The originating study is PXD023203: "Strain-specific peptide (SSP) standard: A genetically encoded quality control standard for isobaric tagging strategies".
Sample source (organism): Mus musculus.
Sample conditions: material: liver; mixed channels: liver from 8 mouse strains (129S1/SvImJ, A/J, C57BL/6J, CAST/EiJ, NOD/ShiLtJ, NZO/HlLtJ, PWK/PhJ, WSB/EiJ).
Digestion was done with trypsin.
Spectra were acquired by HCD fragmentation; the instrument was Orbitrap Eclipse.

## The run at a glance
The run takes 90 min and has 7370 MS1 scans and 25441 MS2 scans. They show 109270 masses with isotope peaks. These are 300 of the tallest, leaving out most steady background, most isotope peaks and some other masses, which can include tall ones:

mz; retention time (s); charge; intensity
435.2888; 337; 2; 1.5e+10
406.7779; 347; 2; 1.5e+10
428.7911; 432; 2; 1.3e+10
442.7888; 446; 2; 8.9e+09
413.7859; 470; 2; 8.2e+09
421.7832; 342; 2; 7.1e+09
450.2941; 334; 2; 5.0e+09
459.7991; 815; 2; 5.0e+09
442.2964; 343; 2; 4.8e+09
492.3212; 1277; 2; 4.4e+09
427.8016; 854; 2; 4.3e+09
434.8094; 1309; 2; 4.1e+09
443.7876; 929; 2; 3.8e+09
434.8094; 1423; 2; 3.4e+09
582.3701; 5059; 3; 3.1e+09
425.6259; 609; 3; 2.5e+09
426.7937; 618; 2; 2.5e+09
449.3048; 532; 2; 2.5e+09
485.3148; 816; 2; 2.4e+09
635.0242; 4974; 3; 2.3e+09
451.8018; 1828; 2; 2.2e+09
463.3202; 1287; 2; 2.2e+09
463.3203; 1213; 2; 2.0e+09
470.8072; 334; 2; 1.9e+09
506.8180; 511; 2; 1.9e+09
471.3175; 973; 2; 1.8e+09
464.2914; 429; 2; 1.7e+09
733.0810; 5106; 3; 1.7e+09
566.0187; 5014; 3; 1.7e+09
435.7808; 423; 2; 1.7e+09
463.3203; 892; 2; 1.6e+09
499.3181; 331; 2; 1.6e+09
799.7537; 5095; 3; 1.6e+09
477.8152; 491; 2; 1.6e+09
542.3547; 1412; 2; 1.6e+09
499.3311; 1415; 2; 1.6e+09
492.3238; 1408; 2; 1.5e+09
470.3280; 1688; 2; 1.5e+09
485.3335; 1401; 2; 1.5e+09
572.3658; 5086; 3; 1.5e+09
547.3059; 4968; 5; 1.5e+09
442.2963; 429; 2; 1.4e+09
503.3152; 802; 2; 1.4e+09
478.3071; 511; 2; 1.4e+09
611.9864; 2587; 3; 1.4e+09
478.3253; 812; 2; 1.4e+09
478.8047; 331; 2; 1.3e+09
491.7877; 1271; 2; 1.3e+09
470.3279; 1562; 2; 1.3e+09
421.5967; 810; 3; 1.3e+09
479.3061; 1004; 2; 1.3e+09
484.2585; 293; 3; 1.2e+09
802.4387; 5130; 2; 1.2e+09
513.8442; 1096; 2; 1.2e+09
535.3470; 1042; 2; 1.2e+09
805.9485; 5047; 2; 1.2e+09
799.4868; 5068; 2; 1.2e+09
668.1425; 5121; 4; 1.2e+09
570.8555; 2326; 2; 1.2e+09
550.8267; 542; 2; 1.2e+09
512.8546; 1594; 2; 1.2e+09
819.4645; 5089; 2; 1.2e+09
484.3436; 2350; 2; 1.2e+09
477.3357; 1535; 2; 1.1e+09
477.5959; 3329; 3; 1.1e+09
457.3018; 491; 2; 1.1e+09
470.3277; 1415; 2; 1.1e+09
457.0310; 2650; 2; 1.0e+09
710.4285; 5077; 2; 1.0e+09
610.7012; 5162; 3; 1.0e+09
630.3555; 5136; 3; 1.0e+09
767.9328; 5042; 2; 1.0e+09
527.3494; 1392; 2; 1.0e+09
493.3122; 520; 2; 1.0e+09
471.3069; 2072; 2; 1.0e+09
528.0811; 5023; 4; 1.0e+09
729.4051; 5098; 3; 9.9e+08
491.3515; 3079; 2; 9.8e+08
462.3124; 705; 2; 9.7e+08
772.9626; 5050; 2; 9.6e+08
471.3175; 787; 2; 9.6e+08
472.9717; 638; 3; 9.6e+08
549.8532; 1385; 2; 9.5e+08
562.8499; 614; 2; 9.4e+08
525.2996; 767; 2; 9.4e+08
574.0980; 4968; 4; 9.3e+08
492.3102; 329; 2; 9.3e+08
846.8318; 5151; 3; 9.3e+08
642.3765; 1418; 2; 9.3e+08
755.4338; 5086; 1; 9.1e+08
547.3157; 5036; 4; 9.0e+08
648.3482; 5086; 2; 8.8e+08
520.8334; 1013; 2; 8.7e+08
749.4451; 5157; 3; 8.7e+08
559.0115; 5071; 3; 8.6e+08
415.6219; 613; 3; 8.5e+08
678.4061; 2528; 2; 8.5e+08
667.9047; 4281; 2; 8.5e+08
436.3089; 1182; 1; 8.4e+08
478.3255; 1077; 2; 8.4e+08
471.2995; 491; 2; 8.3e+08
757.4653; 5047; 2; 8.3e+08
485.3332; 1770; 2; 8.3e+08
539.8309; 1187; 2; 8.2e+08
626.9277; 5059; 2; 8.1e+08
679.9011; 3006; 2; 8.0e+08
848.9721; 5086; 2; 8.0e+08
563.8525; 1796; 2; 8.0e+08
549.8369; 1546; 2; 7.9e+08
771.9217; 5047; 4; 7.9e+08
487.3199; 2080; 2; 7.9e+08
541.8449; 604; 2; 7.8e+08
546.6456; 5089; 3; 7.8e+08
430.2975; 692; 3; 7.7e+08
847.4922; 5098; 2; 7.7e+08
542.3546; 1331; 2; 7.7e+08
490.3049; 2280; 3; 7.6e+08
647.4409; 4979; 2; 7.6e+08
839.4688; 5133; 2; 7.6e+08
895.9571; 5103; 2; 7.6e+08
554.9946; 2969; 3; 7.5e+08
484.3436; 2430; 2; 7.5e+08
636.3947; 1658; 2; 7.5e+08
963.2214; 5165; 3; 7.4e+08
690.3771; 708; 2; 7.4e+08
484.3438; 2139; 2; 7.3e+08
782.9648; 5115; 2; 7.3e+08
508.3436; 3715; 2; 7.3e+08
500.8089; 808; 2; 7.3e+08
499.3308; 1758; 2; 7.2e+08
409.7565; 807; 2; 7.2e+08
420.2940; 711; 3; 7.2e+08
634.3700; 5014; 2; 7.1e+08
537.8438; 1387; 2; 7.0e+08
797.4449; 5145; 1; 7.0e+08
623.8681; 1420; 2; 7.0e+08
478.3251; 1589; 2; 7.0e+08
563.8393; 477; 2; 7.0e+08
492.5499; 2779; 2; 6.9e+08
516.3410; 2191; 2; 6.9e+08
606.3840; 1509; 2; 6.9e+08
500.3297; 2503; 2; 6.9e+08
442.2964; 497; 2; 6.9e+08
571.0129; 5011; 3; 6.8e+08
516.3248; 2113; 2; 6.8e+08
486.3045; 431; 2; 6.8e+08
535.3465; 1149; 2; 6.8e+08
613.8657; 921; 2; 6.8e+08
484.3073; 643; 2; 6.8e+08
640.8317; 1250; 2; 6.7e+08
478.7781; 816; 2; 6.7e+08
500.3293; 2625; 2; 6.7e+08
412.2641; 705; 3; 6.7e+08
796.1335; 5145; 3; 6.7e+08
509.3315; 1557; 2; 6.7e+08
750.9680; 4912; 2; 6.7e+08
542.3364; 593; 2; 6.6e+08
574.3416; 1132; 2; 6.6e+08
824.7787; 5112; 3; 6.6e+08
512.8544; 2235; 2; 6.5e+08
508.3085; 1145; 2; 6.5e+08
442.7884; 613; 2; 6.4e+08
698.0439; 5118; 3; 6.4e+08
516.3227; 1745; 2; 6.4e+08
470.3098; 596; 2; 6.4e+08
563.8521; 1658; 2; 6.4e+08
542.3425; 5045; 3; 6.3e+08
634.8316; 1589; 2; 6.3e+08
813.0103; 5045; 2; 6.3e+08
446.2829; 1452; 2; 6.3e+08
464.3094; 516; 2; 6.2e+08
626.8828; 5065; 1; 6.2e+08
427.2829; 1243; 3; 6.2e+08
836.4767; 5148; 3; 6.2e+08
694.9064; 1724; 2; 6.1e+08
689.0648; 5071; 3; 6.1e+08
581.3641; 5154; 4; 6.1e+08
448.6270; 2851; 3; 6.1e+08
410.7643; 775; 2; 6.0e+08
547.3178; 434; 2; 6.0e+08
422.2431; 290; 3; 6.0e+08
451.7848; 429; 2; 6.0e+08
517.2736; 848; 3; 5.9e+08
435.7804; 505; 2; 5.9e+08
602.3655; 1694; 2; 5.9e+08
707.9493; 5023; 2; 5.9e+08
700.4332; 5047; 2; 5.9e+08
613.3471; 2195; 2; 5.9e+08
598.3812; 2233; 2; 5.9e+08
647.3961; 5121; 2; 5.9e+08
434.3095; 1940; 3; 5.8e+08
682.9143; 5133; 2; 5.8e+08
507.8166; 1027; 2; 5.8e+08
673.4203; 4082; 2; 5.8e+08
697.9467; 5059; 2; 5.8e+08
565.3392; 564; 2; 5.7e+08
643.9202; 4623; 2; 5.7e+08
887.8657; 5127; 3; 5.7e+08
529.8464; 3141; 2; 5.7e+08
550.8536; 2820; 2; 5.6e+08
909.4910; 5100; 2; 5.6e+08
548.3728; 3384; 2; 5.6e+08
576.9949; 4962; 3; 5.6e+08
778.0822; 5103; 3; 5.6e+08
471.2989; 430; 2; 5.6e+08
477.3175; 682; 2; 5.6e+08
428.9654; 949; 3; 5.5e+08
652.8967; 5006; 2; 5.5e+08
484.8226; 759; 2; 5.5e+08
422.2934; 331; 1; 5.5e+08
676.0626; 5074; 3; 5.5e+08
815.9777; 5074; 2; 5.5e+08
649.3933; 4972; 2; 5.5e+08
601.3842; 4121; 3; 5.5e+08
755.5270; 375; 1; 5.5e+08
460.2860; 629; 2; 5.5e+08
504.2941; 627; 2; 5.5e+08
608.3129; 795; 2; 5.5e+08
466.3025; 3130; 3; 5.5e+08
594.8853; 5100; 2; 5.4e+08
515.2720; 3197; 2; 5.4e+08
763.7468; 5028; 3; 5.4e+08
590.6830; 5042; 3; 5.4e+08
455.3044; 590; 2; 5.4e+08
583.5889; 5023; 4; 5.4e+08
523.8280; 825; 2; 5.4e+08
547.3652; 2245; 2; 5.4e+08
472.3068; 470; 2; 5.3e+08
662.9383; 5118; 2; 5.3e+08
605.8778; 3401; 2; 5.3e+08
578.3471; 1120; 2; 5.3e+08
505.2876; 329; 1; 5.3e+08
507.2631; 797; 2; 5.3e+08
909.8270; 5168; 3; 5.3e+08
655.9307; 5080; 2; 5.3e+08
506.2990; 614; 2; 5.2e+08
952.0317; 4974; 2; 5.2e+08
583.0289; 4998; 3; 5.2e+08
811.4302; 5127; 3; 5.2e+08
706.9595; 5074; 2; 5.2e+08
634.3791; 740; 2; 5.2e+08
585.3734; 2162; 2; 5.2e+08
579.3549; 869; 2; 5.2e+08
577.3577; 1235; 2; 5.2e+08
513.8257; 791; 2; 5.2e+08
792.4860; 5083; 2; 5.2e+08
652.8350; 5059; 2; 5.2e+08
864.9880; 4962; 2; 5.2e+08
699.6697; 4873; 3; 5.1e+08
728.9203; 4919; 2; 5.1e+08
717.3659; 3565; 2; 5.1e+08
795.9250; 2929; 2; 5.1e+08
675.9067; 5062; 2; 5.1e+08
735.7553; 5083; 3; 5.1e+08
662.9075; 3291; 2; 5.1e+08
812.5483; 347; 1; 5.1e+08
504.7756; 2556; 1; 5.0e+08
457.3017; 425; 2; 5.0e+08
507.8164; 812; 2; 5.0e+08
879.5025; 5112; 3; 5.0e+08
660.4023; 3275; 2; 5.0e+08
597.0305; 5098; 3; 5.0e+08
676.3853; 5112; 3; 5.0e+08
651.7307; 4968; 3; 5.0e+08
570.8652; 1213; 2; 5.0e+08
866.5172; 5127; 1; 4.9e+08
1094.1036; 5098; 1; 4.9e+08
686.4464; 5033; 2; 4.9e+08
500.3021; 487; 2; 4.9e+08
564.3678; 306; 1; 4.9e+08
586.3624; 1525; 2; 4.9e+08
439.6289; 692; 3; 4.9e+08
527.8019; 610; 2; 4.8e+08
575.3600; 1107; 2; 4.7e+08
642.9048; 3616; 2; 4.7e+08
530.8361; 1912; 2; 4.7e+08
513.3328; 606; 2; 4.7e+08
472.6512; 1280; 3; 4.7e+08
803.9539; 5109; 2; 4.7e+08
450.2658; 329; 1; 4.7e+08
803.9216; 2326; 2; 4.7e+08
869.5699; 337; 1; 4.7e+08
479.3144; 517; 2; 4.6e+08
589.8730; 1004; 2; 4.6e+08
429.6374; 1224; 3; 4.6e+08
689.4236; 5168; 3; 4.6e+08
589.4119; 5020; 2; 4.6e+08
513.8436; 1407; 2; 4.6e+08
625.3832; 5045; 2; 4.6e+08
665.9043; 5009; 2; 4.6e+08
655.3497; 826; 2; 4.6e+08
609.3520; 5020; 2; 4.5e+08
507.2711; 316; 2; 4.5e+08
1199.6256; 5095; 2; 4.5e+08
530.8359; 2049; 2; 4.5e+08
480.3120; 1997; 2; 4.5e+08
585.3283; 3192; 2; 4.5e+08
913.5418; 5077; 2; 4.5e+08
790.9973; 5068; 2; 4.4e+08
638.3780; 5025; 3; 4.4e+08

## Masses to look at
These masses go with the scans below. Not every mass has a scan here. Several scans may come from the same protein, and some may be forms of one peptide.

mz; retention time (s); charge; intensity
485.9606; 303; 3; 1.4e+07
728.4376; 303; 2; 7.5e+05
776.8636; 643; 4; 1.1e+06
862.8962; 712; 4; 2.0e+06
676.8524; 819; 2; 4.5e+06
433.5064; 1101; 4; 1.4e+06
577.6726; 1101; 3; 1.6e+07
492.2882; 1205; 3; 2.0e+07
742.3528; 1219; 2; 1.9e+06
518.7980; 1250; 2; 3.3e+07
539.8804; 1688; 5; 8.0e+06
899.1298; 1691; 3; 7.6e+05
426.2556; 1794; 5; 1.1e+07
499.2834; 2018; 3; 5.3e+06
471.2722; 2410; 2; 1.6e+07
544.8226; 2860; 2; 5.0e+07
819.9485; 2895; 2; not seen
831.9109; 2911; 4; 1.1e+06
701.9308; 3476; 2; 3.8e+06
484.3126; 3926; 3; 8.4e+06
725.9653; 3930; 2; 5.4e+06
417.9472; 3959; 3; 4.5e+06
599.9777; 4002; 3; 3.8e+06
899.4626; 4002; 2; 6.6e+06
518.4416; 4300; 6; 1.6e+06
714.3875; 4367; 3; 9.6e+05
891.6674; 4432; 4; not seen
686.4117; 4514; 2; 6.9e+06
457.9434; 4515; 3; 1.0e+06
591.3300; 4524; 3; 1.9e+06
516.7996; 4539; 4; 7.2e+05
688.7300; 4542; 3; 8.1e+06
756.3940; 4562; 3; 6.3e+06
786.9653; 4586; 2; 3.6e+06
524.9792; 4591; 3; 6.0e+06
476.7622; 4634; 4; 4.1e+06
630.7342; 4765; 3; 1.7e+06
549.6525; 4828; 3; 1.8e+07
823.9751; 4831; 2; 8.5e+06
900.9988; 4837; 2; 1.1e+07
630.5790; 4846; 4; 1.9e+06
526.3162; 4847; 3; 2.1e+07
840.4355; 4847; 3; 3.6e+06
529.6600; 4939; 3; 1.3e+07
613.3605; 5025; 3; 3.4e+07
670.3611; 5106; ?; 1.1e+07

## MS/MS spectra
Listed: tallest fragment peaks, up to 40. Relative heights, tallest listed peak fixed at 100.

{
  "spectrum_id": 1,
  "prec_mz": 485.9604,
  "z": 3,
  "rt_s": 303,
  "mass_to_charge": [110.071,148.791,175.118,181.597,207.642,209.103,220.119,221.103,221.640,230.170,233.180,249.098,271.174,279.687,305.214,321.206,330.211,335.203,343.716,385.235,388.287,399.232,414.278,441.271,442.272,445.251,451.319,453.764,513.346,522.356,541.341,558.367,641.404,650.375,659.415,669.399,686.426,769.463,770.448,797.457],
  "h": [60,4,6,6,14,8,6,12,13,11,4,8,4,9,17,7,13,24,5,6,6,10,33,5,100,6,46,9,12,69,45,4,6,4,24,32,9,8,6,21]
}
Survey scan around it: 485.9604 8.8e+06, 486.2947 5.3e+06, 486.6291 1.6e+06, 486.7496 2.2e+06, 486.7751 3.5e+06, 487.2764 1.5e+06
Peak identities:
442.272	b_1
522.356	y_2
110.071	immonium H
451.319	y_1
541.341	b_2
414.278	a_1
669.399	b_3
659.415	y_3
335.203	b_3 2+
797.457	b_4
305.214	whole tag
221.640	b_1 2+
330.211	y_3 2+
513.346	a_2
399.232	b_4 2+
769.463	y_4-H2O
209.103	int(HA)
770.448	y_4-NH3
641.404	a_3
271.174	b_2 2+
Matches:
- (tmtpro)-HVQQHAK(tmtpro) [very strong]
From: Catechol O-methyltransferase (Comt, O88587)

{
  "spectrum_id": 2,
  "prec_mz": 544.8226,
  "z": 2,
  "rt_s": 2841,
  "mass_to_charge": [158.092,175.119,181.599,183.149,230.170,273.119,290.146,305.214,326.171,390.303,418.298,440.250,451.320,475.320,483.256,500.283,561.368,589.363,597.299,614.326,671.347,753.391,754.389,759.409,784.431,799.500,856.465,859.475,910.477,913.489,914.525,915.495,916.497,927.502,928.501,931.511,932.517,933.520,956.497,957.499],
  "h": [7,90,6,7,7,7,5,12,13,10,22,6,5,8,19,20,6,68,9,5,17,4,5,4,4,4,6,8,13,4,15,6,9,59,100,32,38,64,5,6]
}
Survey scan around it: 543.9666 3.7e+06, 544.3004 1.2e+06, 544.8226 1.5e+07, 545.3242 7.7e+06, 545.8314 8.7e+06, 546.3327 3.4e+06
Peak identities:
175.119	y_1
589.363	b_3
418.298	b_1
500.283	y_4
483.256	y_4-NH3
671.347	y_6
914.525	b_6
326.171	int(PLD)
305.214	whole tag
390.303	a_1
597.299	y_5-NH3
475.320	b_2
158.092	y_1-NH3
273.119	y_2-NH3
561.368	a_3
614.326	y_5
290.146	y_2
799.500	b_5
Matches:
- (tmtpro)-IGNPLDR [very strong]
From: Cytosolic 10-formyltetrahydrofolate dehydrogenase (Aldh1l1, Q8R0Y6)

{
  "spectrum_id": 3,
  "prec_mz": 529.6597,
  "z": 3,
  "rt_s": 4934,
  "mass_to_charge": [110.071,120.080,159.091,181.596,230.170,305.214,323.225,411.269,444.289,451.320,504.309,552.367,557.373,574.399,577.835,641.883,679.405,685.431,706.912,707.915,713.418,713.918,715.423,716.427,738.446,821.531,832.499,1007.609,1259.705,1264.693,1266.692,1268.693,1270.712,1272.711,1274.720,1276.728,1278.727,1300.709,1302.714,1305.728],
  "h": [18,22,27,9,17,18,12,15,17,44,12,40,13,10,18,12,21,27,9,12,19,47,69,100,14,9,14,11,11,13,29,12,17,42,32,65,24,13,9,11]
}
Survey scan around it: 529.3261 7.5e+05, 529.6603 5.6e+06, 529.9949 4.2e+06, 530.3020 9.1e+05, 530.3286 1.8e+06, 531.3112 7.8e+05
Peak identities:
451.320	y_1
552.367	y_2
685.431	b_3-NH3
159.091	immonium W
120.080	immonium F
305.214	whole tag
738.446	y_3
832.499	b_4-NH3
557.373	b_2-NH3
574.399	b_2
Matches:
- (tmtpro)-RLQFWTK(tmtpro) [very strong]
From: Pyrethroid hydrolase Ces2e (Ces2e, Q8BK48) (or a close relative)

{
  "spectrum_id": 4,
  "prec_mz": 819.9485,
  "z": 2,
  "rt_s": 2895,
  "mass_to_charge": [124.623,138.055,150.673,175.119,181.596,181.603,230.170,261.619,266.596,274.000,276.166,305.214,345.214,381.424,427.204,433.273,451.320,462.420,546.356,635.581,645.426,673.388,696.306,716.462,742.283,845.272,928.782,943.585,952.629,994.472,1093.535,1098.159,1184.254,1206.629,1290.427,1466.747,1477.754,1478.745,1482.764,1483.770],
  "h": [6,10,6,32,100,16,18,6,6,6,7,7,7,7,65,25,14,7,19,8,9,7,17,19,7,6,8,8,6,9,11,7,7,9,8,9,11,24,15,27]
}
Peak identities:
427.204	y_3
175.119	y_1
433.273	b_2
716.462	b_5
546.356	b_3
696.306	y_6
1093.535	y_10
1206.629	y_11
994.472	y_9
645.426	b_4
943.585	b_7
305.214	whole tag
Matches:
- (tmtpro)-GALVAINPGDHDR [very strong]
From: Thiopurine S-methyltransferase (Tpmt, O55060)

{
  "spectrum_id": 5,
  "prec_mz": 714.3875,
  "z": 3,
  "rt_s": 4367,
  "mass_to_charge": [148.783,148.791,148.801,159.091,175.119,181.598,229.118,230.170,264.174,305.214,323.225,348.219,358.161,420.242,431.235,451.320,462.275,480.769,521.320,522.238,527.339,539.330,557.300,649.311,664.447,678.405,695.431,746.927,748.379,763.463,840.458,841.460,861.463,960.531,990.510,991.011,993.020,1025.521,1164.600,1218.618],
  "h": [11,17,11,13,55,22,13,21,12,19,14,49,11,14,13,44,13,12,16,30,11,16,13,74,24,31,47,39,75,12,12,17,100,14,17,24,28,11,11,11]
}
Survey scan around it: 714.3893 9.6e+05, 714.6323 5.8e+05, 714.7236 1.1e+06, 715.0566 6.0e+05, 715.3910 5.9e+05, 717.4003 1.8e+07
Peak identities:
861.463	b_5
748.379	b_4
649.311	b_3
175.119	y_1
348.219	y_6 2+
695.431	y_6
746.927	y_13 2+
678.405	y_6-NH3
305.214	whole tag
521.320	int(PAPVR)
960.531	b_6
420.242	b_1
229.118	int(VE)
462.275	y_8 2+
264.174	y_4 2+
1164.600	y_10-NH3
1218.618	b_8
527.339	y_4
358.161	int(VEE)
Matches:
- (tmtpro)-DNDVLVEEVEPAPVRR [very strong]
From: Bile salt export pump (Abcb11, Q9QY30)

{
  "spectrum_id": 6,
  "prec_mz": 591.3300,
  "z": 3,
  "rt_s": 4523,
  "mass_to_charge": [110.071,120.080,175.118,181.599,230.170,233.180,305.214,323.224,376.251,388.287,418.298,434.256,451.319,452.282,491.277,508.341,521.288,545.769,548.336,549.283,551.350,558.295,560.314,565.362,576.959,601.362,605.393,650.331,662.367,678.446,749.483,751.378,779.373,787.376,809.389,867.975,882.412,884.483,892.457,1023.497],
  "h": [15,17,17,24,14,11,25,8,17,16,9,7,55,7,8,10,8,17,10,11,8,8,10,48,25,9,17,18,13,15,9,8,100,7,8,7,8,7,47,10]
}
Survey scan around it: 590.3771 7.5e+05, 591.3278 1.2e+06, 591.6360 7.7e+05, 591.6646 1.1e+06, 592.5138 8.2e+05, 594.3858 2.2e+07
Peak identities:
779.373	b_4
451.319	y_1
565.362	y_2
892.457	b_5
305.214	whole tag
650.331	b_3
678.446	y_3
548.336	y_2-NH3
1023.497	b_6
749.483	y_4
751.378	a_4
521.288	b_2
Matches:
- (tmtpro)-SEEEIMAINK(tmtpro) [very strong]
From: a variant or close relative of Pyrethroid hydrolase Ces2e (Ces2e, Q8BK48)

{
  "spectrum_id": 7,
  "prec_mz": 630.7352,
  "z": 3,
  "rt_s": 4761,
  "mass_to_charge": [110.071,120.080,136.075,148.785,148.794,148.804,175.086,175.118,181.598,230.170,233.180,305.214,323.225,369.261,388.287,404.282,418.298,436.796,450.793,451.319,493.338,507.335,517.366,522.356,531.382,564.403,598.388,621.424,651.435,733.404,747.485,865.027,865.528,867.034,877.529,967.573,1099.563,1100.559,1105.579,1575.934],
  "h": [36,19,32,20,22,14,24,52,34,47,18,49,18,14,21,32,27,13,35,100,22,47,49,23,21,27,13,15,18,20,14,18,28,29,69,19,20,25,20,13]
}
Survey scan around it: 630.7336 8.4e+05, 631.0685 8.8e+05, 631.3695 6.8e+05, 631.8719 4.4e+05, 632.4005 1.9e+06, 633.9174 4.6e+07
Peak identities:
451.319	y_1
877.529	y_5
305.214	whole tag
507.335	b_3 2+
450.793	b_2 2+
136.075	immonium Y
564.403	y_2
651.435	y_3
369.261	b_1 2+
Matches:
- (tmtpro)-K(tmtpro)YLPESLK(tmtpro) [very strong]
From: Glycine N-acyltransferase (Glyat, Q91XE0) (or a close relative)

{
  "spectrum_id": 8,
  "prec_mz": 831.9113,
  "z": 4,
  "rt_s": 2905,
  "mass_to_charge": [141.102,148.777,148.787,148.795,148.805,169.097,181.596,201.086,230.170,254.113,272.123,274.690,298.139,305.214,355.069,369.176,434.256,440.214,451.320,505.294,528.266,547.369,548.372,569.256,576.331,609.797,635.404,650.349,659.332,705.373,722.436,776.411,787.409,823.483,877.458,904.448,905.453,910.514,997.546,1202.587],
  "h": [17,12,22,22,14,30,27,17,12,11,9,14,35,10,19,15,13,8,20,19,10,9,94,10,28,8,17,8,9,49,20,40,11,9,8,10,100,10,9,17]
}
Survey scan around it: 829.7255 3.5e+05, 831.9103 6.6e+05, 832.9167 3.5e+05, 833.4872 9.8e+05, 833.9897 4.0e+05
Peak identities:
905.453	b_6
548.372	y_2
705.373	b_4
776.411	b_5
298.139	int(AEP)
169.097	int(PA)
576.331	b_3
451.320	y_1
722.436	y_4
505.294	b_2
635.404	y_3
201.086	int(AE)
141.102	int(PA-CO)
1202.587	b_9
369.176	int(AEPA)
274.690	y_2 2+
434.256	b_1
254.113	int(AAE-H2O)
305.214	whole tag
569.256	int(PAEPSS)
910.514	y_6
997.546	y_7
823.483	y_5
272.123	int(AAE)
440.214	int(PSSPA)
877.458	a_6
Matches:
- (tmtpro)-EAAEAEPAEPSSPAAEAEGASASSTSSPK(tmtpro) [very strong]
From: Myristoylated alanine-rich C-kinase substrate (Marcks, P26645)

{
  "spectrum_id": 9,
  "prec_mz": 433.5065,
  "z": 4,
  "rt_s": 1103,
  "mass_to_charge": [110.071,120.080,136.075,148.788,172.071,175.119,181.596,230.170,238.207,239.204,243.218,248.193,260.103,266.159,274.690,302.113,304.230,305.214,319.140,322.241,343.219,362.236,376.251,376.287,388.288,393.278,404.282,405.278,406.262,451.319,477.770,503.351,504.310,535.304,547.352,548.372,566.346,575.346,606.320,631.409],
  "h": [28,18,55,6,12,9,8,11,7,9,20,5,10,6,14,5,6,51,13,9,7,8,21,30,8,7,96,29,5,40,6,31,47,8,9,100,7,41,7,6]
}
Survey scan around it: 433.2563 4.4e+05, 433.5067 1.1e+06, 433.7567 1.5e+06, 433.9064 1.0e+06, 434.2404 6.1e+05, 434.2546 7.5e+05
Peak identities:
548.372	y_2
404.282	b_1
305.214	whole tag
451.319	y_1
503.351	b_2
376.287	a_1
405.278	b_1 iso1
110.071	immonium H
274.690	y_2 2+
343.219	y_3 2+
606.320	y_8-NH3 2+
631.409	b_3
477.770	y_6-NH3 2+
Matches:
- (tmtpro)-VVQEQGTHPK(tmtpro) [very strong]
From: Myosin-9 (Myh9, Q8VDD5)

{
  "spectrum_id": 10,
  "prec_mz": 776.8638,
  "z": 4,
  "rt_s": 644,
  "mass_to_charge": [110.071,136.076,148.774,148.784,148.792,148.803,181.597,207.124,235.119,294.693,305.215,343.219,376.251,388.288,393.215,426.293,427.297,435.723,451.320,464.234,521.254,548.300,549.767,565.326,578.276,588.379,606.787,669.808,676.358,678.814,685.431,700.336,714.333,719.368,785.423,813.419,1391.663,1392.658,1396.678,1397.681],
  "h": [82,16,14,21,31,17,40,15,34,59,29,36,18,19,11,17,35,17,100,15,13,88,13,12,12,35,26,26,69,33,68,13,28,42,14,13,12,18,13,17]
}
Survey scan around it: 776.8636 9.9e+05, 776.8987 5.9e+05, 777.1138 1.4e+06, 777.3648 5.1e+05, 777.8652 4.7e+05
Peak identities:
451.320	y_1
548.300	b_3
110.071	immonium H
676.358	b_4
685.431	y_3
294.693	y_2 2+
343.219	y_3 2+
588.379	y_2
235.119	int(PH)
678.814	b_14 2+
305.215	whole tag
714.333	b_15 2+
606.787	b_12 2+
669.808	b_14-H2O 2+
376.251	b_1
435.723	b_6 2+
136.076	immonium Y
207.124	int(PH-CO)
464.234	b_7 2+
785.423	a_5
521.254	b_9 2+
549.767	b_10 2+
813.419	b_5
578.276	b_11 2+
Matches:
- (tmtpro)-AGDQHGGGGGGGSGAAGGGGGENYDDPHK(tmtpro) [very strong]
From: Heterogeneous nuclear ribonucleoprotein L (Hnrnpl, Q8R081)

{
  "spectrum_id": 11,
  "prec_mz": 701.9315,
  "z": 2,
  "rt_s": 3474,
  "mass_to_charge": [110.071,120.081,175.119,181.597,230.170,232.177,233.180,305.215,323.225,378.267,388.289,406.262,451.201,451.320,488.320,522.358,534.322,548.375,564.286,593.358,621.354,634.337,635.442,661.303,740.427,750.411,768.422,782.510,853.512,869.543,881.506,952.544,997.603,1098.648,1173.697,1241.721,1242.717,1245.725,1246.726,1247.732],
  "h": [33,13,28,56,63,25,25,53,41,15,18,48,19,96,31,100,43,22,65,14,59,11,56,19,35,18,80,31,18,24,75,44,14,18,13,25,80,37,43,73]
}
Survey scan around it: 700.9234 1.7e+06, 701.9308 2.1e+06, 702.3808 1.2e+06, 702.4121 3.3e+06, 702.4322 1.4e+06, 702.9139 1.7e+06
Peak identities:
522.358	y_2
451.320	y_1
768.422	b_4
881.506	b_5
621.354	b_3
635.442	y_3
305.215	whole tag
406.262	b_1
952.544	b_6
534.322	b_2
740.427	a_4
782.510	y_4
869.543	y_5
750.411	b_4-H2O
853.512	a_5
378.267	a_1
593.358	a_3
997.603	y_6
120.081	immonium F
Matches:
- (tmtpro)-TQSFIAK(tmtpro) [very strong]
From: Xanthine dehydrogenase/oxidase (Xdh, Q00519)

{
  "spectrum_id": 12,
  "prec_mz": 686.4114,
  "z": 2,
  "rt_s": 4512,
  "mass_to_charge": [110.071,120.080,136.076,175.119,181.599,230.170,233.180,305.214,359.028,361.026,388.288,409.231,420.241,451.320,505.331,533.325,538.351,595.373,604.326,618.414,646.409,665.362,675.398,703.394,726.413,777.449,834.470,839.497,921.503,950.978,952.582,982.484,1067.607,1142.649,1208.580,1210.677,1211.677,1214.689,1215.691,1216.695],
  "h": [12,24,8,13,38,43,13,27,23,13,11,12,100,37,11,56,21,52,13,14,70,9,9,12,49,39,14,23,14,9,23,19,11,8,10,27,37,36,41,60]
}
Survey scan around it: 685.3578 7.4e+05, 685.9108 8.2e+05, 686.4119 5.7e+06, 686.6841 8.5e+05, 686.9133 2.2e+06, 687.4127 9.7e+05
Peak identities:
420.241	b_1
646.409	b_3
533.325	b_2
595.373	y_3
726.413	y_4
777.449	b_4
451.320	y_1
305.214	whole tag
952.582	y_6
839.497	y_5
538.351	y_2
921.503	b_6
834.470	b_5
618.414	a_3
505.331	a_2
Matches:
- (tmtpro)-DLLMGSK(tmtpro) [very strong]
From: Choline dehydrogenase, mitochondrial (Chdh, Q8BJ64)
Probably mixed in: (tmtpro)-DPSVFPEPNSFQPHR (3+), giving y_1 175.119, y_3 409.231, b_3 604.326, b_4 703.394, y_8 982.484, y_10 1208.580

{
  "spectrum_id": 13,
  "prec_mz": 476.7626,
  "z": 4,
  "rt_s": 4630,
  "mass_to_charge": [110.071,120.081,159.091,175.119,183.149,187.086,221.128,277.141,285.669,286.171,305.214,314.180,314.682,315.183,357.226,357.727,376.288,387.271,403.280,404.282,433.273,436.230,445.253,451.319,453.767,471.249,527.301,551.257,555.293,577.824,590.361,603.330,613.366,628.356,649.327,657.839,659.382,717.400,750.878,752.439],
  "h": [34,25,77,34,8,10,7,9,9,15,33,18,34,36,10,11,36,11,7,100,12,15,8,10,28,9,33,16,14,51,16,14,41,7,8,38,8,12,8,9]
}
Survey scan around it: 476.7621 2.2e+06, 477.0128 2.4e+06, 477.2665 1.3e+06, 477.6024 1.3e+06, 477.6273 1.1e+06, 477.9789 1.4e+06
Peak identities:
404.282	b_1
159.091	immonium W
577.824	y_9 2+
613.366	y_5
657.839	y_10 2+
376.288	a_1
110.071	immonium H
175.119	y_1
305.214	whole tag
527.301	y_8 2+
453.767	y_7 2+
120.081	immonium F
590.361	b_2
387.271	y_3
752.439	y_6-NH3
750.878	y_11 2+
445.253	y_7-NH3 2+
649.327	y_10-NH3 2+
Matches:
- (tmtpro)-VWC(cam)TFHRPELVR [very strong]
From: Estradiol 17 beta-dehydrogenase 5 (Akr1c6, P70694)

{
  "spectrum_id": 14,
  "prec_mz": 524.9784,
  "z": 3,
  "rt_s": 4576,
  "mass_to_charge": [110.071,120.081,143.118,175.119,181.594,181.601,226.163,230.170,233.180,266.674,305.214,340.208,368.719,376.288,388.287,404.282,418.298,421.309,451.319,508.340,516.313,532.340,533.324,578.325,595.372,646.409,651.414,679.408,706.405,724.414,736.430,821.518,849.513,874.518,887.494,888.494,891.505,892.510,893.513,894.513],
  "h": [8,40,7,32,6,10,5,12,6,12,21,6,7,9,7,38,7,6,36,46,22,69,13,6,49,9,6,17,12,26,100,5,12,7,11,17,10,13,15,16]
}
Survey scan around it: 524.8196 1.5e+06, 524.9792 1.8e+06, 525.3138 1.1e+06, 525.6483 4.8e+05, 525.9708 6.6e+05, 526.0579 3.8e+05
Peak identities:
736.430	b_4
532.340	b_2
595.372	y_3
508.340	y_2
120.081	immonium F
404.282	b_1
451.319	y_1
724.414	y_4
305.214	whole tag
679.408	b_3
894.513	y_6
706.405	y_4-H2O
849.513	b_5
376.288	a_1
651.414	a_3
226.163	y_1 2+
821.518	a_5
Matches:
- (tmtpro)-VQFGIESGK(tmtpro) [very strong]
From: Pyruvate kinase PKLR (Pklr, P53657)

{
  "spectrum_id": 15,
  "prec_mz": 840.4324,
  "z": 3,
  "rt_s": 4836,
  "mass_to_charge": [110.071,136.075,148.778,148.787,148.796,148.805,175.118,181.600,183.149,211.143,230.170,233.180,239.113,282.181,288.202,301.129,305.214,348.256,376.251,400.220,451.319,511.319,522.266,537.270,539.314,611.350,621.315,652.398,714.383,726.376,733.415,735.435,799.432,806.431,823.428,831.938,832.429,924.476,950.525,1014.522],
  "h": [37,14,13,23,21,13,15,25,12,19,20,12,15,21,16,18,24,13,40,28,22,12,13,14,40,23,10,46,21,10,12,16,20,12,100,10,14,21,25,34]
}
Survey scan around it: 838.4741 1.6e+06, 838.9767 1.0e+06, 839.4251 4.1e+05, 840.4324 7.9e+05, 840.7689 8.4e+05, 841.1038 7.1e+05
Peak identities:
823.428	y_5
652.398	b_3
539.314	b_2
376.251	b_1
110.071	immonium H
1014.522	b_6
950.525	b_6-CH4SO
305.214	whole tag
611.350	y_3
451.319	y_1
282.181	int(PLA)
924.476	y_6
799.432	b_4
211.143	int(PL)
301.129	int(YH)
735.435	b_4-CH4SO
239.113	int(HT)
136.075	immonium Y
522.266	y_7-H2O 2+
348.256	a_1
183.149	int(PL-CO)
511.319	a_2
726.376	y_4
Matches:
- (tmtpro)-AYLM(ox)SQPLAYHTPDCGK(tmtpro) [very strong]
From: Betaine--homocysteine S-methyltransferase 1 (Bhmt, O35490)

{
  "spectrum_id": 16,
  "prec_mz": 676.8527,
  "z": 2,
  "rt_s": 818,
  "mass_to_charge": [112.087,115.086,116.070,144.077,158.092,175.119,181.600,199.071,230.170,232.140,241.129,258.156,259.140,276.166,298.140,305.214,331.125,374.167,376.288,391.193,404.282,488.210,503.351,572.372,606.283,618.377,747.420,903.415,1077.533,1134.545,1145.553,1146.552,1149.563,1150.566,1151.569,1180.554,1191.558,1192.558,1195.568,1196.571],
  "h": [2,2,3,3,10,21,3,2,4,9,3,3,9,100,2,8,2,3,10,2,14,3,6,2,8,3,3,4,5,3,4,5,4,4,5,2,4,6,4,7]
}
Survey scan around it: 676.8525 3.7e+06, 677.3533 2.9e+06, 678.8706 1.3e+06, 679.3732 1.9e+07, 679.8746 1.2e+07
Peak identities:
276.166	y_2
175.119	y_1
404.282	b_1
376.288	a_1
158.092	y_1-NH3
259.140	y_2-NH3
606.283	y_5
305.214	whole tag
503.351	b_2
1077.533	b_7
747.420	b_4
258.156	y_2-H2O
374.167	y_3-NH3
488.210	y_4-NH3
618.377	b_3
331.125	int(TND)
391.193	y_3
112.087	immonium R-NH3
Matches:
- (tmtpro)-VVS(fo)ETNDTR [strong]
From: Keratin, type I cytoskeletal 18 (Krt18, P05784) (or a close relative)

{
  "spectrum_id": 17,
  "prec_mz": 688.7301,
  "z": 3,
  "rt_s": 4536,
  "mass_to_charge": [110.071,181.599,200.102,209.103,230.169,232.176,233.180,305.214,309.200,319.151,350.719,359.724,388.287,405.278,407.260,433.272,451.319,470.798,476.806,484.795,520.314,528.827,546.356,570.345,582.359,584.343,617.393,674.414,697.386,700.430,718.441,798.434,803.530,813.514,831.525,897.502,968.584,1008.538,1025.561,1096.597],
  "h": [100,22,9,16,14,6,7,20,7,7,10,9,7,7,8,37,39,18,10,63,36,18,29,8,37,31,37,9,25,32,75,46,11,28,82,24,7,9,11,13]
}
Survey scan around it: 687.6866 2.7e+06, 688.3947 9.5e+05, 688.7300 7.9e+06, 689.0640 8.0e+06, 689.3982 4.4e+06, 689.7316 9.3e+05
Peak identities:
110.071	immonium H
831.525	b_5
718.441	b_4
484.795	b_6 2+
798.434	y_4
451.319	y_1
582.359	y_2
433.272	b_1
617.393	b_3
520.314	b_7 2+
700.430	b_4-H2O
584.343	b_8 2+
546.356	b_2
813.514	b_5-H2O
697.386	y_3
897.502	y_5
305.214	whole tag
209.103	int(HA)
1096.597	y_7
803.530	a_5
1025.561	y_6
1008.538	y_6-NH3
200.102	int(AQ)
968.584	b_6
405.278	a_1
Matches:
- (tmtpro)-QIATLHAQVTDMK(tmtpro) [very strong]
From: Myosin-9 (Myh9, Q8VDD5)

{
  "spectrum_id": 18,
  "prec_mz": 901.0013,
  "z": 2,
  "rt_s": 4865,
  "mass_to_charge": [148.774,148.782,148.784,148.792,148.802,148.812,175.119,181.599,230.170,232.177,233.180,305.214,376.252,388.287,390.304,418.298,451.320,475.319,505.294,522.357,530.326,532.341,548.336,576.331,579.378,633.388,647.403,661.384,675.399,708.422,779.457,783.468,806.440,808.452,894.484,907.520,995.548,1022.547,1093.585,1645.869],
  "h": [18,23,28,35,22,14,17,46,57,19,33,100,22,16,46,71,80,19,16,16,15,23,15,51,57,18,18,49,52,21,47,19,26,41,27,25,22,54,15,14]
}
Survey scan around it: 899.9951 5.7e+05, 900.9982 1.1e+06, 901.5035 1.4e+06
Peak identities:
305.214	whole tag
451.320	y_1
418.298	b_1
579.378	y_3
1022.547	b_7
661.384	b_4
779.457	y_5
390.304	a_1
808.452	b_5
894.484	y_6
907.520	b_6
532.341	b_3
708.422	y_4
475.319	b_2
633.388	a_4
522.357	y_2
1093.585	b_8
Matches:
- (tmtpro)-IGGEFVDAEGAK(tmtpro) [very strong]
From: Cytosolic 10-formyltetrahydrofolate dehydrogenase (Aldh1l1, Q8R0Y6)

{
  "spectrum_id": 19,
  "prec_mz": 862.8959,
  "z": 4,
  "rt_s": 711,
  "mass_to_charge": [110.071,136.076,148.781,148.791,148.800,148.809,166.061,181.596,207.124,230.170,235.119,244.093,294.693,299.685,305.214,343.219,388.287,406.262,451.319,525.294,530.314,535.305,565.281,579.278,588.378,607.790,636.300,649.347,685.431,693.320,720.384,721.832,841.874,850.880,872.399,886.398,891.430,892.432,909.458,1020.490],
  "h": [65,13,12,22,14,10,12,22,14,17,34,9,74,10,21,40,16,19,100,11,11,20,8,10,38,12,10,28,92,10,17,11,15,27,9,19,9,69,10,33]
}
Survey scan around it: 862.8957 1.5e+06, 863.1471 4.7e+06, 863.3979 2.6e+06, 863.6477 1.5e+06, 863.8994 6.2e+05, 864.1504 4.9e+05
Relative to scan 10, this peptide measures about 344.13 Da heavier. Recurring here: that scan's y_1, y_2, y_2 2+, y_3 and y_3 2+. Shifted by that mass, divided by the ion's charge: scan 10's b_1 to 720.384 (b_4 here), b_3 to 892.432 (b_6 here), b_4 to 1020.490 (b_7 here), b_6 2+ to 607.790 (b_9 2+ here), b_7 2+ to 636.300 (b_10 2+ here).
Peak identities:
451.319	y_1
685.431	y_3
294.693	y_2 2+
892.432	b_6
110.071	immonium H
343.219	y_3 2+
588.378	y_2
235.119	int(PH)
1020.490	b_7
649.347	b_3
850.880	b_17 2+
305.214	whole tag
535.305	b_2
406.262	b_1
886.398	b_18 2+
720.384	b_4
841.874	b_17-H2O 2+
207.124	int(PH-CO)
136.076	immonium Y
607.790	b_9 2+
721.832	b_13 2+
693.320	b_12 2+
579.278	b_8 2+
636.300	b_10 2+
244.093	int(EN)
Matches:
- (tmtpro)-TENAGDQHGGGGGGGSGAAGGGGGENYDDPHK(tmtpro) [very strong]
From: Heterogeneous nuclear ribonucleoprotein L (Hnrnpl, Q8R081)

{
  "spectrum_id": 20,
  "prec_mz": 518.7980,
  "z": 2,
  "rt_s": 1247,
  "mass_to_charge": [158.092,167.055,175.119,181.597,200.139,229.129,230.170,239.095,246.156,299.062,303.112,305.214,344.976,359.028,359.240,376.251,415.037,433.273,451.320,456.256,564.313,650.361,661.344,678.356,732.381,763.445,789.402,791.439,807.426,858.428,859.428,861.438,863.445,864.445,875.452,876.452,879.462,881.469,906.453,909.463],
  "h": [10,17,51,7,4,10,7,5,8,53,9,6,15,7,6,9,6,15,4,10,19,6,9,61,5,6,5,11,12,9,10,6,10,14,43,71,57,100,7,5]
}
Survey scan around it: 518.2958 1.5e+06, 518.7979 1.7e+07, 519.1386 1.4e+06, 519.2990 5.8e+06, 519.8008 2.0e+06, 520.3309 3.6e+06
Peak identities:
678.356	b_4
175.119	y_1
564.313	b_3
433.273	b_2
791.439	b_5
229.129	y_2-NH3
456.256	y_4-NH3
158.092	y_1-NH3
661.344	y_6
303.112	int(GMN)
376.251	b_1
246.156	y_2
763.445	a_5
650.361	a_4
305.214	whole tag
359.240	y_3
Matches:
- (tmtpro)-AGMNIAR [very strong]
From: Pyruvate kinase PKLR (Pklr, P53657)

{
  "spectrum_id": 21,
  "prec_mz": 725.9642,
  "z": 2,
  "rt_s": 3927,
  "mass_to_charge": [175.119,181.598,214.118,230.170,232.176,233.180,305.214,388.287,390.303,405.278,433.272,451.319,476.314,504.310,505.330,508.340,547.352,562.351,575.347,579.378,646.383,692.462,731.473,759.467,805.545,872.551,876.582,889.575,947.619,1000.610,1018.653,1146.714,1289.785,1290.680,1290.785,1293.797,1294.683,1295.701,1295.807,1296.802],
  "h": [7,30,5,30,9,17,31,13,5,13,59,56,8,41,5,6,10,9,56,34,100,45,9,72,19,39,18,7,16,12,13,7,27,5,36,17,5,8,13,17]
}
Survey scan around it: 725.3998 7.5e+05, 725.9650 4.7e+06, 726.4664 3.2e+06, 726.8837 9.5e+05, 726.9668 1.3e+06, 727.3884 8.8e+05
Peak identities:
646.383	b_4
759.467	b_5
433.272	b_1
451.319	y_1
575.347	b_3
692.462	y_3
504.310	b_2
872.551	b_6
579.378	y_2
305.214	whole tag
805.545	y_4
876.582	y_5
947.619	y_6
1018.653	y_7
405.278	a_1
1000.610	b_7
547.352	a_3
731.473	a_5
562.351	y_2-NH3
476.314	a_2
214.118	int(AAA)
Matches:
- (tmtpro)-QAAAILQK(tmtpro) [very strong]
From: Putative hydroxypyruvate isomerase (Hyi, Q8R1F5)

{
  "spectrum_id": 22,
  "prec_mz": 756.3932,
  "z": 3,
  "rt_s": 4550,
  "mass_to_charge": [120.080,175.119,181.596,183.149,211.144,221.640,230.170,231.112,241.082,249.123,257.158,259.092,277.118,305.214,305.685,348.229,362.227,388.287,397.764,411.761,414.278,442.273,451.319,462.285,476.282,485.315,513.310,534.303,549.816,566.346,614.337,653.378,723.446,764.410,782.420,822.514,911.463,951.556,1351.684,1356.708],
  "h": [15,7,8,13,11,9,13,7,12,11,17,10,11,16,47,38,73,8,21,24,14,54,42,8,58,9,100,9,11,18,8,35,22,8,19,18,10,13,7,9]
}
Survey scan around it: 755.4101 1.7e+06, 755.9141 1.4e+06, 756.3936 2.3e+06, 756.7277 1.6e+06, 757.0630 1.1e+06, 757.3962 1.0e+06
Peak identities:
513.310	b_2
362.227	b_4 2+
476.282	b_6 2+
442.273	b_1
305.685	b_3 2+
451.319	y_1
653.378	y_3
411.761	b_5 2+
723.446	b_4
782.420	y_4
566.346	y_2
822.514	b_5
257.158	b_2 2+
305.214	whole tag
120.080	immonium F
414.278	a_1
183.149	int(PL-CO)
951.556	b_6
241.082	int(EE-H2O)
249.123	int(EF-CO)
211.144	int(PL)
277.118	int(EF)
549.816	b_7 2+
259.092	int(EE)
911.463	y_5
221.640	b_1 2+
485.315	a_2
1356.708	b_9
614.337	b_8 2+
764.410	y_4-H2O
Matches:
- (tmtpro)-HAPLVEFEEEESDK(tmtpro) [very strong]
From: Methylcrotonoyl-CoA carboxylase subunit alpha, mitochondrial (Mccc1, Q99MR8)

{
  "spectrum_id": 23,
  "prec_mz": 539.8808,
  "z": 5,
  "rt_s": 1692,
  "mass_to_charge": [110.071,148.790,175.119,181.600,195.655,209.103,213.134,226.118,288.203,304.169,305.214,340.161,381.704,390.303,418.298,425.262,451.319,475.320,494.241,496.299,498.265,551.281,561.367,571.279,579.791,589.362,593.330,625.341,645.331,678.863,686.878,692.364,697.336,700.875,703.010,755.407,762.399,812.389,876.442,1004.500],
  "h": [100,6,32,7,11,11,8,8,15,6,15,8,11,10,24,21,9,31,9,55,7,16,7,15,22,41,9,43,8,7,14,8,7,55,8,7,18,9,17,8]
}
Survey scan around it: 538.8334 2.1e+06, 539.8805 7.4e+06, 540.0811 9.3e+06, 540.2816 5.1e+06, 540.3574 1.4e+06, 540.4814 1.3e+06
Against scan 2, this peptide measures about 1606.74 Da heavier. Recurring here: scan 2's b_1, b_2, b_3 and y_1.
Peak identities:
110.071	immonium H
496.299	y_4
700.875	b_10 2+
625.341	y_5
589.362	b_3
175.119	y_1
475.320	b_2
418.298	b_1
579.791	y_10 2+
425.262	y_3
762.399	y_6
876.442	y_7
551.281	y_9 2+
305.214	whole tag
571.279	y_10-NH3 2+
288.203	y_2
381.704	y_6 2+
209.103	int(AH)
390.303	a_1
494.241	y_8-NH3 2+
593.330	b_8 2+
1004.500	y_8
703.010	y_18 3+
340.161	int(PQN)
213.134	y_3 2+
692.364	b_10-NH3 2+
226.118	int(PQ)
645.331	b_15 3+
561.367	a_3
304.169	y_5-H2O 2+
Matches:
- (tmtpro)-IGNPLDRDTNHGPQNHEAHLR [very strong]
From: Cytosolic 10-formyltetrahydrofolate dehydrogenase (Aldh1l1, Q8R0Y6)

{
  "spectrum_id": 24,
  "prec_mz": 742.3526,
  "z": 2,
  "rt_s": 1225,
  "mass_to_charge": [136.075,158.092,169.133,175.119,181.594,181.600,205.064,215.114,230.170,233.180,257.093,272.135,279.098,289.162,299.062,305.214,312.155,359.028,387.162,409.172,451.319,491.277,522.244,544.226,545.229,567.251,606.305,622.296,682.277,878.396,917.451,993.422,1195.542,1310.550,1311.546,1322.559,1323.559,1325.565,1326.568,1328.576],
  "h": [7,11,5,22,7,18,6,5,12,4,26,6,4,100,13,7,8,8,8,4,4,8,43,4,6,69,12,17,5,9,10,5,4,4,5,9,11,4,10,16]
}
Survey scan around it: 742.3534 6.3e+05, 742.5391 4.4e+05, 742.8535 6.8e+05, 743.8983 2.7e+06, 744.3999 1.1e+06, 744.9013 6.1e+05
Peak identities:
289.162	y_3
567.251	y_5
175.119	y_1
606.305	b_3
158.092	y_1-NH3
917.451	b_6
878.396	y_8
312.155	int(S(fo)PV)
387.162	y_4-NH3
491.277	b_2
136.075	immonium Y
305.214	whole tag
272.135	y_3-NH3
215.114	y_2-NH3
682.277	y_6
993.422	y_9
279.098	int(DY)
1195.542	b_8
Matches:
- (tmtpro)-GES(fo)PVDYDGGR [strong]
From: Protein disulfide-isomerase A6 (Pdia6, Q922R8)

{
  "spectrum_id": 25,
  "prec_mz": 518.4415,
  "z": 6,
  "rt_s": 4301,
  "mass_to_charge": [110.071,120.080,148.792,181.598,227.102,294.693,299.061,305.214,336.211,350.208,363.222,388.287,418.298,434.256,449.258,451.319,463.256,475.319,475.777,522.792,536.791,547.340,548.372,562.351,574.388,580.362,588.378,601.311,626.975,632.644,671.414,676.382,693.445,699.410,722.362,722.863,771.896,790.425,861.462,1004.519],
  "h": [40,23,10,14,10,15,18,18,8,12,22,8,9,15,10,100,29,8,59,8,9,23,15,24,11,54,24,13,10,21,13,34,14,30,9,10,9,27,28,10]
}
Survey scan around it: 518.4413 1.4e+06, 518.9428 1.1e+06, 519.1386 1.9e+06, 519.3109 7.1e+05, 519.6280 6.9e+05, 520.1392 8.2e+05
Peak identities:
451.319	y_1
475.777	y_5 2+
110.071	immonium H
699.410	b_4
463.256	b_6 2+
562.351	b_3
588.378	y_2
120.080	immonium F
363.222	y_3 2+
632.644	b_15 3+
305.214	whole tag
294.693	y_2 2+
671.414	a_4
601.311	b_8 2+
350.208	b_4 2+
722.863	b_11 2+ iso1
227.102	int(PE)
536.791	b_7 2+
722.362	b_11 2+
418.298	b_1
771.896	b_12 2+
Matches:
- (tmtpro)-LSGHPEFEAGNVHTDFIPQHHK(tmtpro) [very strong]
From: Methylcrotonoyl-CoA carboxylase subunit alpha, mitochondrial (Mccc1, Q99MR8)

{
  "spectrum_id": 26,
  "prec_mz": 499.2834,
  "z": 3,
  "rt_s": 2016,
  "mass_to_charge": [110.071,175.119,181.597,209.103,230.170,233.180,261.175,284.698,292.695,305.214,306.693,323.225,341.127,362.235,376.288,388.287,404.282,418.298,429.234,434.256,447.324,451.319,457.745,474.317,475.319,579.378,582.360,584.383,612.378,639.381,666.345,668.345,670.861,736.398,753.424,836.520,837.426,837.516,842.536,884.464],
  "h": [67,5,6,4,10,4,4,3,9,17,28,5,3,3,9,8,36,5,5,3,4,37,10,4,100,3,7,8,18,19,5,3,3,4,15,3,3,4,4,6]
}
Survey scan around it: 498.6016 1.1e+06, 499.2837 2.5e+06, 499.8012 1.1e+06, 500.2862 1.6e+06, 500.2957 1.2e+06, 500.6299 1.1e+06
Peak identities:
475.319	b_2
110.071	immonium H
451.319	y_1
404.282	b_1
306.693	b_3 2+
639.381	y_3
612.378	b_3
305.214	whole tag
753.424	y_4
457.745	b_6 2+
376.288	a_1
584.383	a_3
582.360	y_2
884.464	y_5
429.234	b_5 2+
447.324	a_2
736.398	y_4-NH3
209.103	int(AH)
Matches:
- (tmtpro)-VAHMNGMK(tmtpro) [very strong]
From: Solute carrier family 22, member 30 (Slc22a30, Q96LX3)

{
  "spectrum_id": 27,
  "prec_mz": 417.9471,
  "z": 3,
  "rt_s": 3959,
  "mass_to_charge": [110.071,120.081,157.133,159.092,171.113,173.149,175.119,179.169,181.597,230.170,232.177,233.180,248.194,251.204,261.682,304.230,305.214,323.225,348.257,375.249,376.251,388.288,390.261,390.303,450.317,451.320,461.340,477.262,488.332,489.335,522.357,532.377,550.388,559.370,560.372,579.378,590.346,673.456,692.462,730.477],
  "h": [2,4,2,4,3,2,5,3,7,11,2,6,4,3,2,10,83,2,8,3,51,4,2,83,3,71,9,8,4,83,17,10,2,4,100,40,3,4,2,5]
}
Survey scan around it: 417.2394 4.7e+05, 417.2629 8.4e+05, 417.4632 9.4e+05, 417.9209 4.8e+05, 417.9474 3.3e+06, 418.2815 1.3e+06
Peak identities:
560.372	b_3
305.214	whole tag
489.335	b_2
451.320	y_1
376.251	b_1
579.378	y_3
522.357	y_2
532.377	a_3
461.340	a_2
348.257	a_1
730.477	b_5
673.456	b_4
171.113	int(IG)
692.462	y_4
261.682	y_2 2+
Matches:
- (tmtpro)-ALAIGAK(tmtpro) [moderate]
- (tmtpro)-ALALGAK(tmtpro) [very weak]
From: Multifunctional protein CAD (Cad, B2RQC6) (or a close relative)

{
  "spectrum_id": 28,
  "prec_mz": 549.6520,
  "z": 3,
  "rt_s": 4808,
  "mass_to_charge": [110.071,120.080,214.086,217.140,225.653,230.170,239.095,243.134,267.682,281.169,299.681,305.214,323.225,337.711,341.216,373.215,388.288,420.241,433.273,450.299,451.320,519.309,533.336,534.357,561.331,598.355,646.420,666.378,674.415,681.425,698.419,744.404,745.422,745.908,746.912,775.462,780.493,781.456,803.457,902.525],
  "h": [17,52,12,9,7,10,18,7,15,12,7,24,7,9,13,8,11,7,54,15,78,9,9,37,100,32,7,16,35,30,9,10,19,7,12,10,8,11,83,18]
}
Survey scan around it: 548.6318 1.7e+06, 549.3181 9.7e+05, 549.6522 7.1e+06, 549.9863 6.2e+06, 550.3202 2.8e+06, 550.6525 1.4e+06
Peak identities:
561.331	b_2
803.457	b_4
451.320	y_1
433.273	b_1
120.080	immonium F
534.357	y_2-CH4SO
674.415	b_3
598.355	y_2
681.425	y_3-CH4SO
305.214	whole tag
745.422	y_3
902.525	b_5
267.682	y_2-CH4SO 2+
341.216	y_3-CH4SO 2+
775.462	a_4
533.336	a_2
780.493	y_4-CH4SO
373.215	y_3 2+
299.681	y_2 2+
646.420	a_3
243.134	int(LE)
Matches:
- (tmtpro)-QQLEVFM(ox)K(tmtpro) [very strong]
From: Betaine--homocysteine S-methyltransferase 1 (Bhmt, O35490)

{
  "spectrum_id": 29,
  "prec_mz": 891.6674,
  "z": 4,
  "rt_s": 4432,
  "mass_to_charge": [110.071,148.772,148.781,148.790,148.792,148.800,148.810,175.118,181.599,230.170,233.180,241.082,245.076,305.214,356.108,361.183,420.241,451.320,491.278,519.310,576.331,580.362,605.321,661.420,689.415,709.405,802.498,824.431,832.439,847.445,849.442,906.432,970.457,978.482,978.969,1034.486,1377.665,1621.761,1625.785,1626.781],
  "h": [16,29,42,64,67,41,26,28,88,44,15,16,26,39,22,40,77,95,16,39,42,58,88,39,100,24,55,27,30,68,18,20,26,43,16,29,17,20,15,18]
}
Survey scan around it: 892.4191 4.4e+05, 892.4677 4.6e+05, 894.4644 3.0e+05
Peak identities:
451.320	y_1
605.321	b_3
580.362	y_2
978.482	b_6
305.214	whole tag
1034.486	b_15 2+
824.431	y_4
970.457	b_14 2+
709.405	y_3
906.432	b_13 2+
849.442	b_5
491.278	b_2
110.071	immonium H
Matches:
- (tmtpro)-GENPFEIQDHPQDQQIEGDEEDEEK(tmtpro) [strong]
From: DBIRD complex subunit ZNF326 (Znf326, O88291)

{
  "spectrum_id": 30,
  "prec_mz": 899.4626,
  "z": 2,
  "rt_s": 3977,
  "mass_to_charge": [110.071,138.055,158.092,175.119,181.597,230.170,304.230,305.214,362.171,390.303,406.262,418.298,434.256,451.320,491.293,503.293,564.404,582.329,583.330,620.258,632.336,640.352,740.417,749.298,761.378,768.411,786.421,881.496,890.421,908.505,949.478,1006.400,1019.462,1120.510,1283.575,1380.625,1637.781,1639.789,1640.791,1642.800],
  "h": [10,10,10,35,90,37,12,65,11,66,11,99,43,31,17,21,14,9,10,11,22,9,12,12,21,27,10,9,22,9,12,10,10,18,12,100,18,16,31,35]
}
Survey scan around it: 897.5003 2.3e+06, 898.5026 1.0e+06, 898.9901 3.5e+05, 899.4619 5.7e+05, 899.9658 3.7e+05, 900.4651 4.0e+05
Peak identities:
1380.625	y_11
418.298	b_1
390.303	a_1
305.214	whole tag
175.119	y_1
890.421	y_7
632.336	y_5
503.293	y_4
761.378	y_6
1120.510	y_9
749.298	int(PYTEEE)
1283.575	y_10
362.171	int(PYT)
620.258	int(PYTEE)
158.092	y_1-NH3
1019.462	y_8
908.505	b_5
Matches:
- (tmtpro)-LPYTEEEEQLSR [very strong]
From: Pyrethroid hydrolase Ces2e (Ces2e, Q8BK48)

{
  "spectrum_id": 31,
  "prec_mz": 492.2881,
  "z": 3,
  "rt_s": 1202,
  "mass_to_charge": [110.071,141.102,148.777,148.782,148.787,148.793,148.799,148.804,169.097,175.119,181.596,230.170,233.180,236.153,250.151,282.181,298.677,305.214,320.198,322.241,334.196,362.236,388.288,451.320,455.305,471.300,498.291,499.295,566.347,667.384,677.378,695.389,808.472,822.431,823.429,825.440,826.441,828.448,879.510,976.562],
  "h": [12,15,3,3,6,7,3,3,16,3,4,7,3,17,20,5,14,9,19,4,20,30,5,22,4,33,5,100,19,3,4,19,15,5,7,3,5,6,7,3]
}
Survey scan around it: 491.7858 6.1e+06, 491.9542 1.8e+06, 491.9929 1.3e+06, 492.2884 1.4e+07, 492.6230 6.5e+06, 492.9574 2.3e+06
Peak identities:
499.295	b_2
471.300	a_2
362.236	b_1
451.320	y_1
334.196	b_4 2+
250.151	b_2 2+
695.389	y_3
566.347	y_2
169.097	int(PA)
808.472	y_4
141.102	int(PA-CO)
298.677	b_3 2+
110.071	immonium H
305.214	whole tag
879.510	y_5
282.181	int(PAL)
677.378	y_3-H2O
976.562	y_6
667.384	b_4
Matches:
- (tmtpro)-GHPALEDK(tmtpro) [very strong]
From: Choline dehydrogenase, mitochondrial (Chdh, Q8BJ64)

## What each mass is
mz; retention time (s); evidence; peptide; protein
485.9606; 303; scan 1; (tmtpro)-HVQQHAK(tmtpro); Comt
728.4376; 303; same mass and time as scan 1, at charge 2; (tmtpro)-HVQQHAK(tmtpro); Comt
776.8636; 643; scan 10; (tmtpro)-AGDQHGGGGGGGSGAAGGGGGENYDDPHK(tmtpro); Hnrnpl
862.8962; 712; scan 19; (tmtpro)-TENAGDQHGGGGGGGSGAAGGGGGENYDDPHK(tmtpro); Hnrnpl
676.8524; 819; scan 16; (tmtpro)-VVS(fo)ETNDTR; Krt18 (or a close relative)
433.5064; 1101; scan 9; (tmtpro)-VVQEQGTHPK(tmtpro); Myh9
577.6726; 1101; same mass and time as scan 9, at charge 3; (tmtpro)-VVQEQGTHPK(tmtpro); Myh9
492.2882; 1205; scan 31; (tmtpro)-GHPALEDK(tmtpro); Chdh
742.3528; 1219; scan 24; (tmtpro)-GES(fo)PVDYDGGR; Pdia6
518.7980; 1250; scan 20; (tmtpro)-AGMNIAR; Pklr
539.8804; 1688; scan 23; (tmtpro)-IGNPLDRDTNHGPQNHEAHLR; Aldh1l1
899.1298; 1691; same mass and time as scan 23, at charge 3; (tmtpro)-IGNPLDRDTNHGPQNHEAHLR; Aldh1l1
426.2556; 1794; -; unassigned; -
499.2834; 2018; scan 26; (tmtpro)-VAHMNGMK(tmtpro); Slc22a30
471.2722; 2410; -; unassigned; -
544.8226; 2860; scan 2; (tmtpro)-IGNPLDR; Aldh1l1
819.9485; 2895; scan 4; (tmtpro)-GALVAINPGDHDR; Tpmt
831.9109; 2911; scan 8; (tmtpro)-EAAEAEPAEPSSPAAEAEGASASSTSSPK(tmtpro); Marcks
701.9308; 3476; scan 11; (tmtpro)-TQSFIAK(tmtpro); Xdh
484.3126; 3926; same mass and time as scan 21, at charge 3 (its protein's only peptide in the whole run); (tmtpro)-QAAAILQK(tmtpro); Hyi (rests on one peptide)
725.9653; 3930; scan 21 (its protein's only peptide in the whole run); (tmtpro)-QAAAILQK(tmtpro); Hyi (rests on one peptide)
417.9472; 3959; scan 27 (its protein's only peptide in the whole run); (tmtpro)-ALAIGAK(tmtpro) (I or L uncertain); Cad (or a close relative) (rests on one peptide)
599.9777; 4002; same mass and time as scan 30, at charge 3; (tmtpro)-LPYTEEEEQLSR; Ces2e
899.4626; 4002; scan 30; (tmtpro)-LPYTEEEEQLSR; Ces2e
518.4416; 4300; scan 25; (tmtpro)-LSGHPEFEAGNVHTDFIPQHHK(tmtpro); Mccc1
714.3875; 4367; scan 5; (tmtpro)-DNDVLVEEVEPAPVRR; Abcb11
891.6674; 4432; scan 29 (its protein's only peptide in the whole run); (tmtpro)-GENPFEIQDHPQDQQIEGDEEDEEK(tmtpro); Znf326 (rests on one peptide)
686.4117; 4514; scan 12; (tmtpro)-DLLMGSK(tmtpro); Chdh
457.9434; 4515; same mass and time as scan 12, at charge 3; (tmtpro)-DLLMGSK(tmtpro); Chdh
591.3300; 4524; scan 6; (tmtpro)-SEEEIMAINK(tmtpro); a variant or close relative of Ces2e
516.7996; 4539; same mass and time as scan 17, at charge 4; (tmtpro)-QIATLHAQVTDMK(tmtpro); Myh9
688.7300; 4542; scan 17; (tmtpro)-QIATLHAQVTDMK(tmtpro); Myh9
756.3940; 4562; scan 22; (tmtpro)-HAPLVEFEEEESDK(tmtpro); Mccc1
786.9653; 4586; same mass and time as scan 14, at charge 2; (tmtpro)-VQFGIESGK(tmtpro); Pklr
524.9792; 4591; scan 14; (tmtpro)-VQFGIESGK(tmtpro); Pklr
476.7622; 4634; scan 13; (tmtpro)-VWC(cam)TFHRPELVR; Akr1c6
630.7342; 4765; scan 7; (tmtpro)-K(tmtpro)YLPESLK(tmtpro); Glyat (or a close relative)
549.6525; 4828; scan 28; (tmtpro)-QQLEVFM(ox)K(tmtpro); Bhmt
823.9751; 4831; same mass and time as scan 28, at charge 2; (tmtpro)-QQLEVFM(ox)K(tmtpro); Bhmt
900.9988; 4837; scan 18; (tmtpro)-IGGEFVDAEGAK(tmtpro); Aldh1l1
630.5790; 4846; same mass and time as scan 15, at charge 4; (tmtpro)-AYLM(ox)SQPLAYHTPDCGK(tmtpro); Bhmt
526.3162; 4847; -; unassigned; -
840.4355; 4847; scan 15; (tmtpro)-AYLM(ox)SQPLAYHTPDCGK(tmtpro); Bhmt
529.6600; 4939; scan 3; (tmtpro)-RLQFWTK(tmtpro); Ces2e (or a close relative)
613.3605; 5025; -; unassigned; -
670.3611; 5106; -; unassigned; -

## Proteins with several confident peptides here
- Scans 2, 18 and 23: 3 peptides of Cytosolic 10-formyltetrahydrofolate dehydrogenase (Aldh1l1, Q8R0Y6). These scans cover residues 426-437 and 736-756 of its 902 residues.
- Scans 3, 6 and 30: 3 peptides of Pyrethroid hydrolase Ces2e (Ces2e, Q8BK48) or of its close relatives.
- Scans 9 and 17: 2 peptides of Myosin-9 (Myh9, Q8VDD5). These scans cover residues 546-555 and 1358-1370 of its 1960 residues.
- Scans 10 and 19: 2 peptides of Heterogeneous nuclear ribonucleoprotein L (Hnrnpl, Q8R081). These scans cover residues 63-94 of its 586 residues.
- Scans 12 and 31: 2 peptides of Choline dehydrogenase, mitochondrial (Chdh, Q8BJ64). These scans cover residues 78-84 and 575-582 of its 596 residues.
- Scans 14 and 20: 2 peptides of Pyruvate kinase PKLR (Pklr, P53657). These scans cover residues 110-116 and 533-541 of its 574 residues.
- Scans 15 and 28: 2 peptides of Betaine--homocysteine S-methyltransferase 1 (Bhmt, O35490). These scans cover residues 143-150 and 242-258 of its 407 residues.
- Scans 22 and 25: 2 peptides of Methylcrotonoyl-CoA carboxylase subunit alpha, mitochondrial (Mccc1, Q99MR8). These scans cover residues 469-490 and 704-717 of its 717 residues.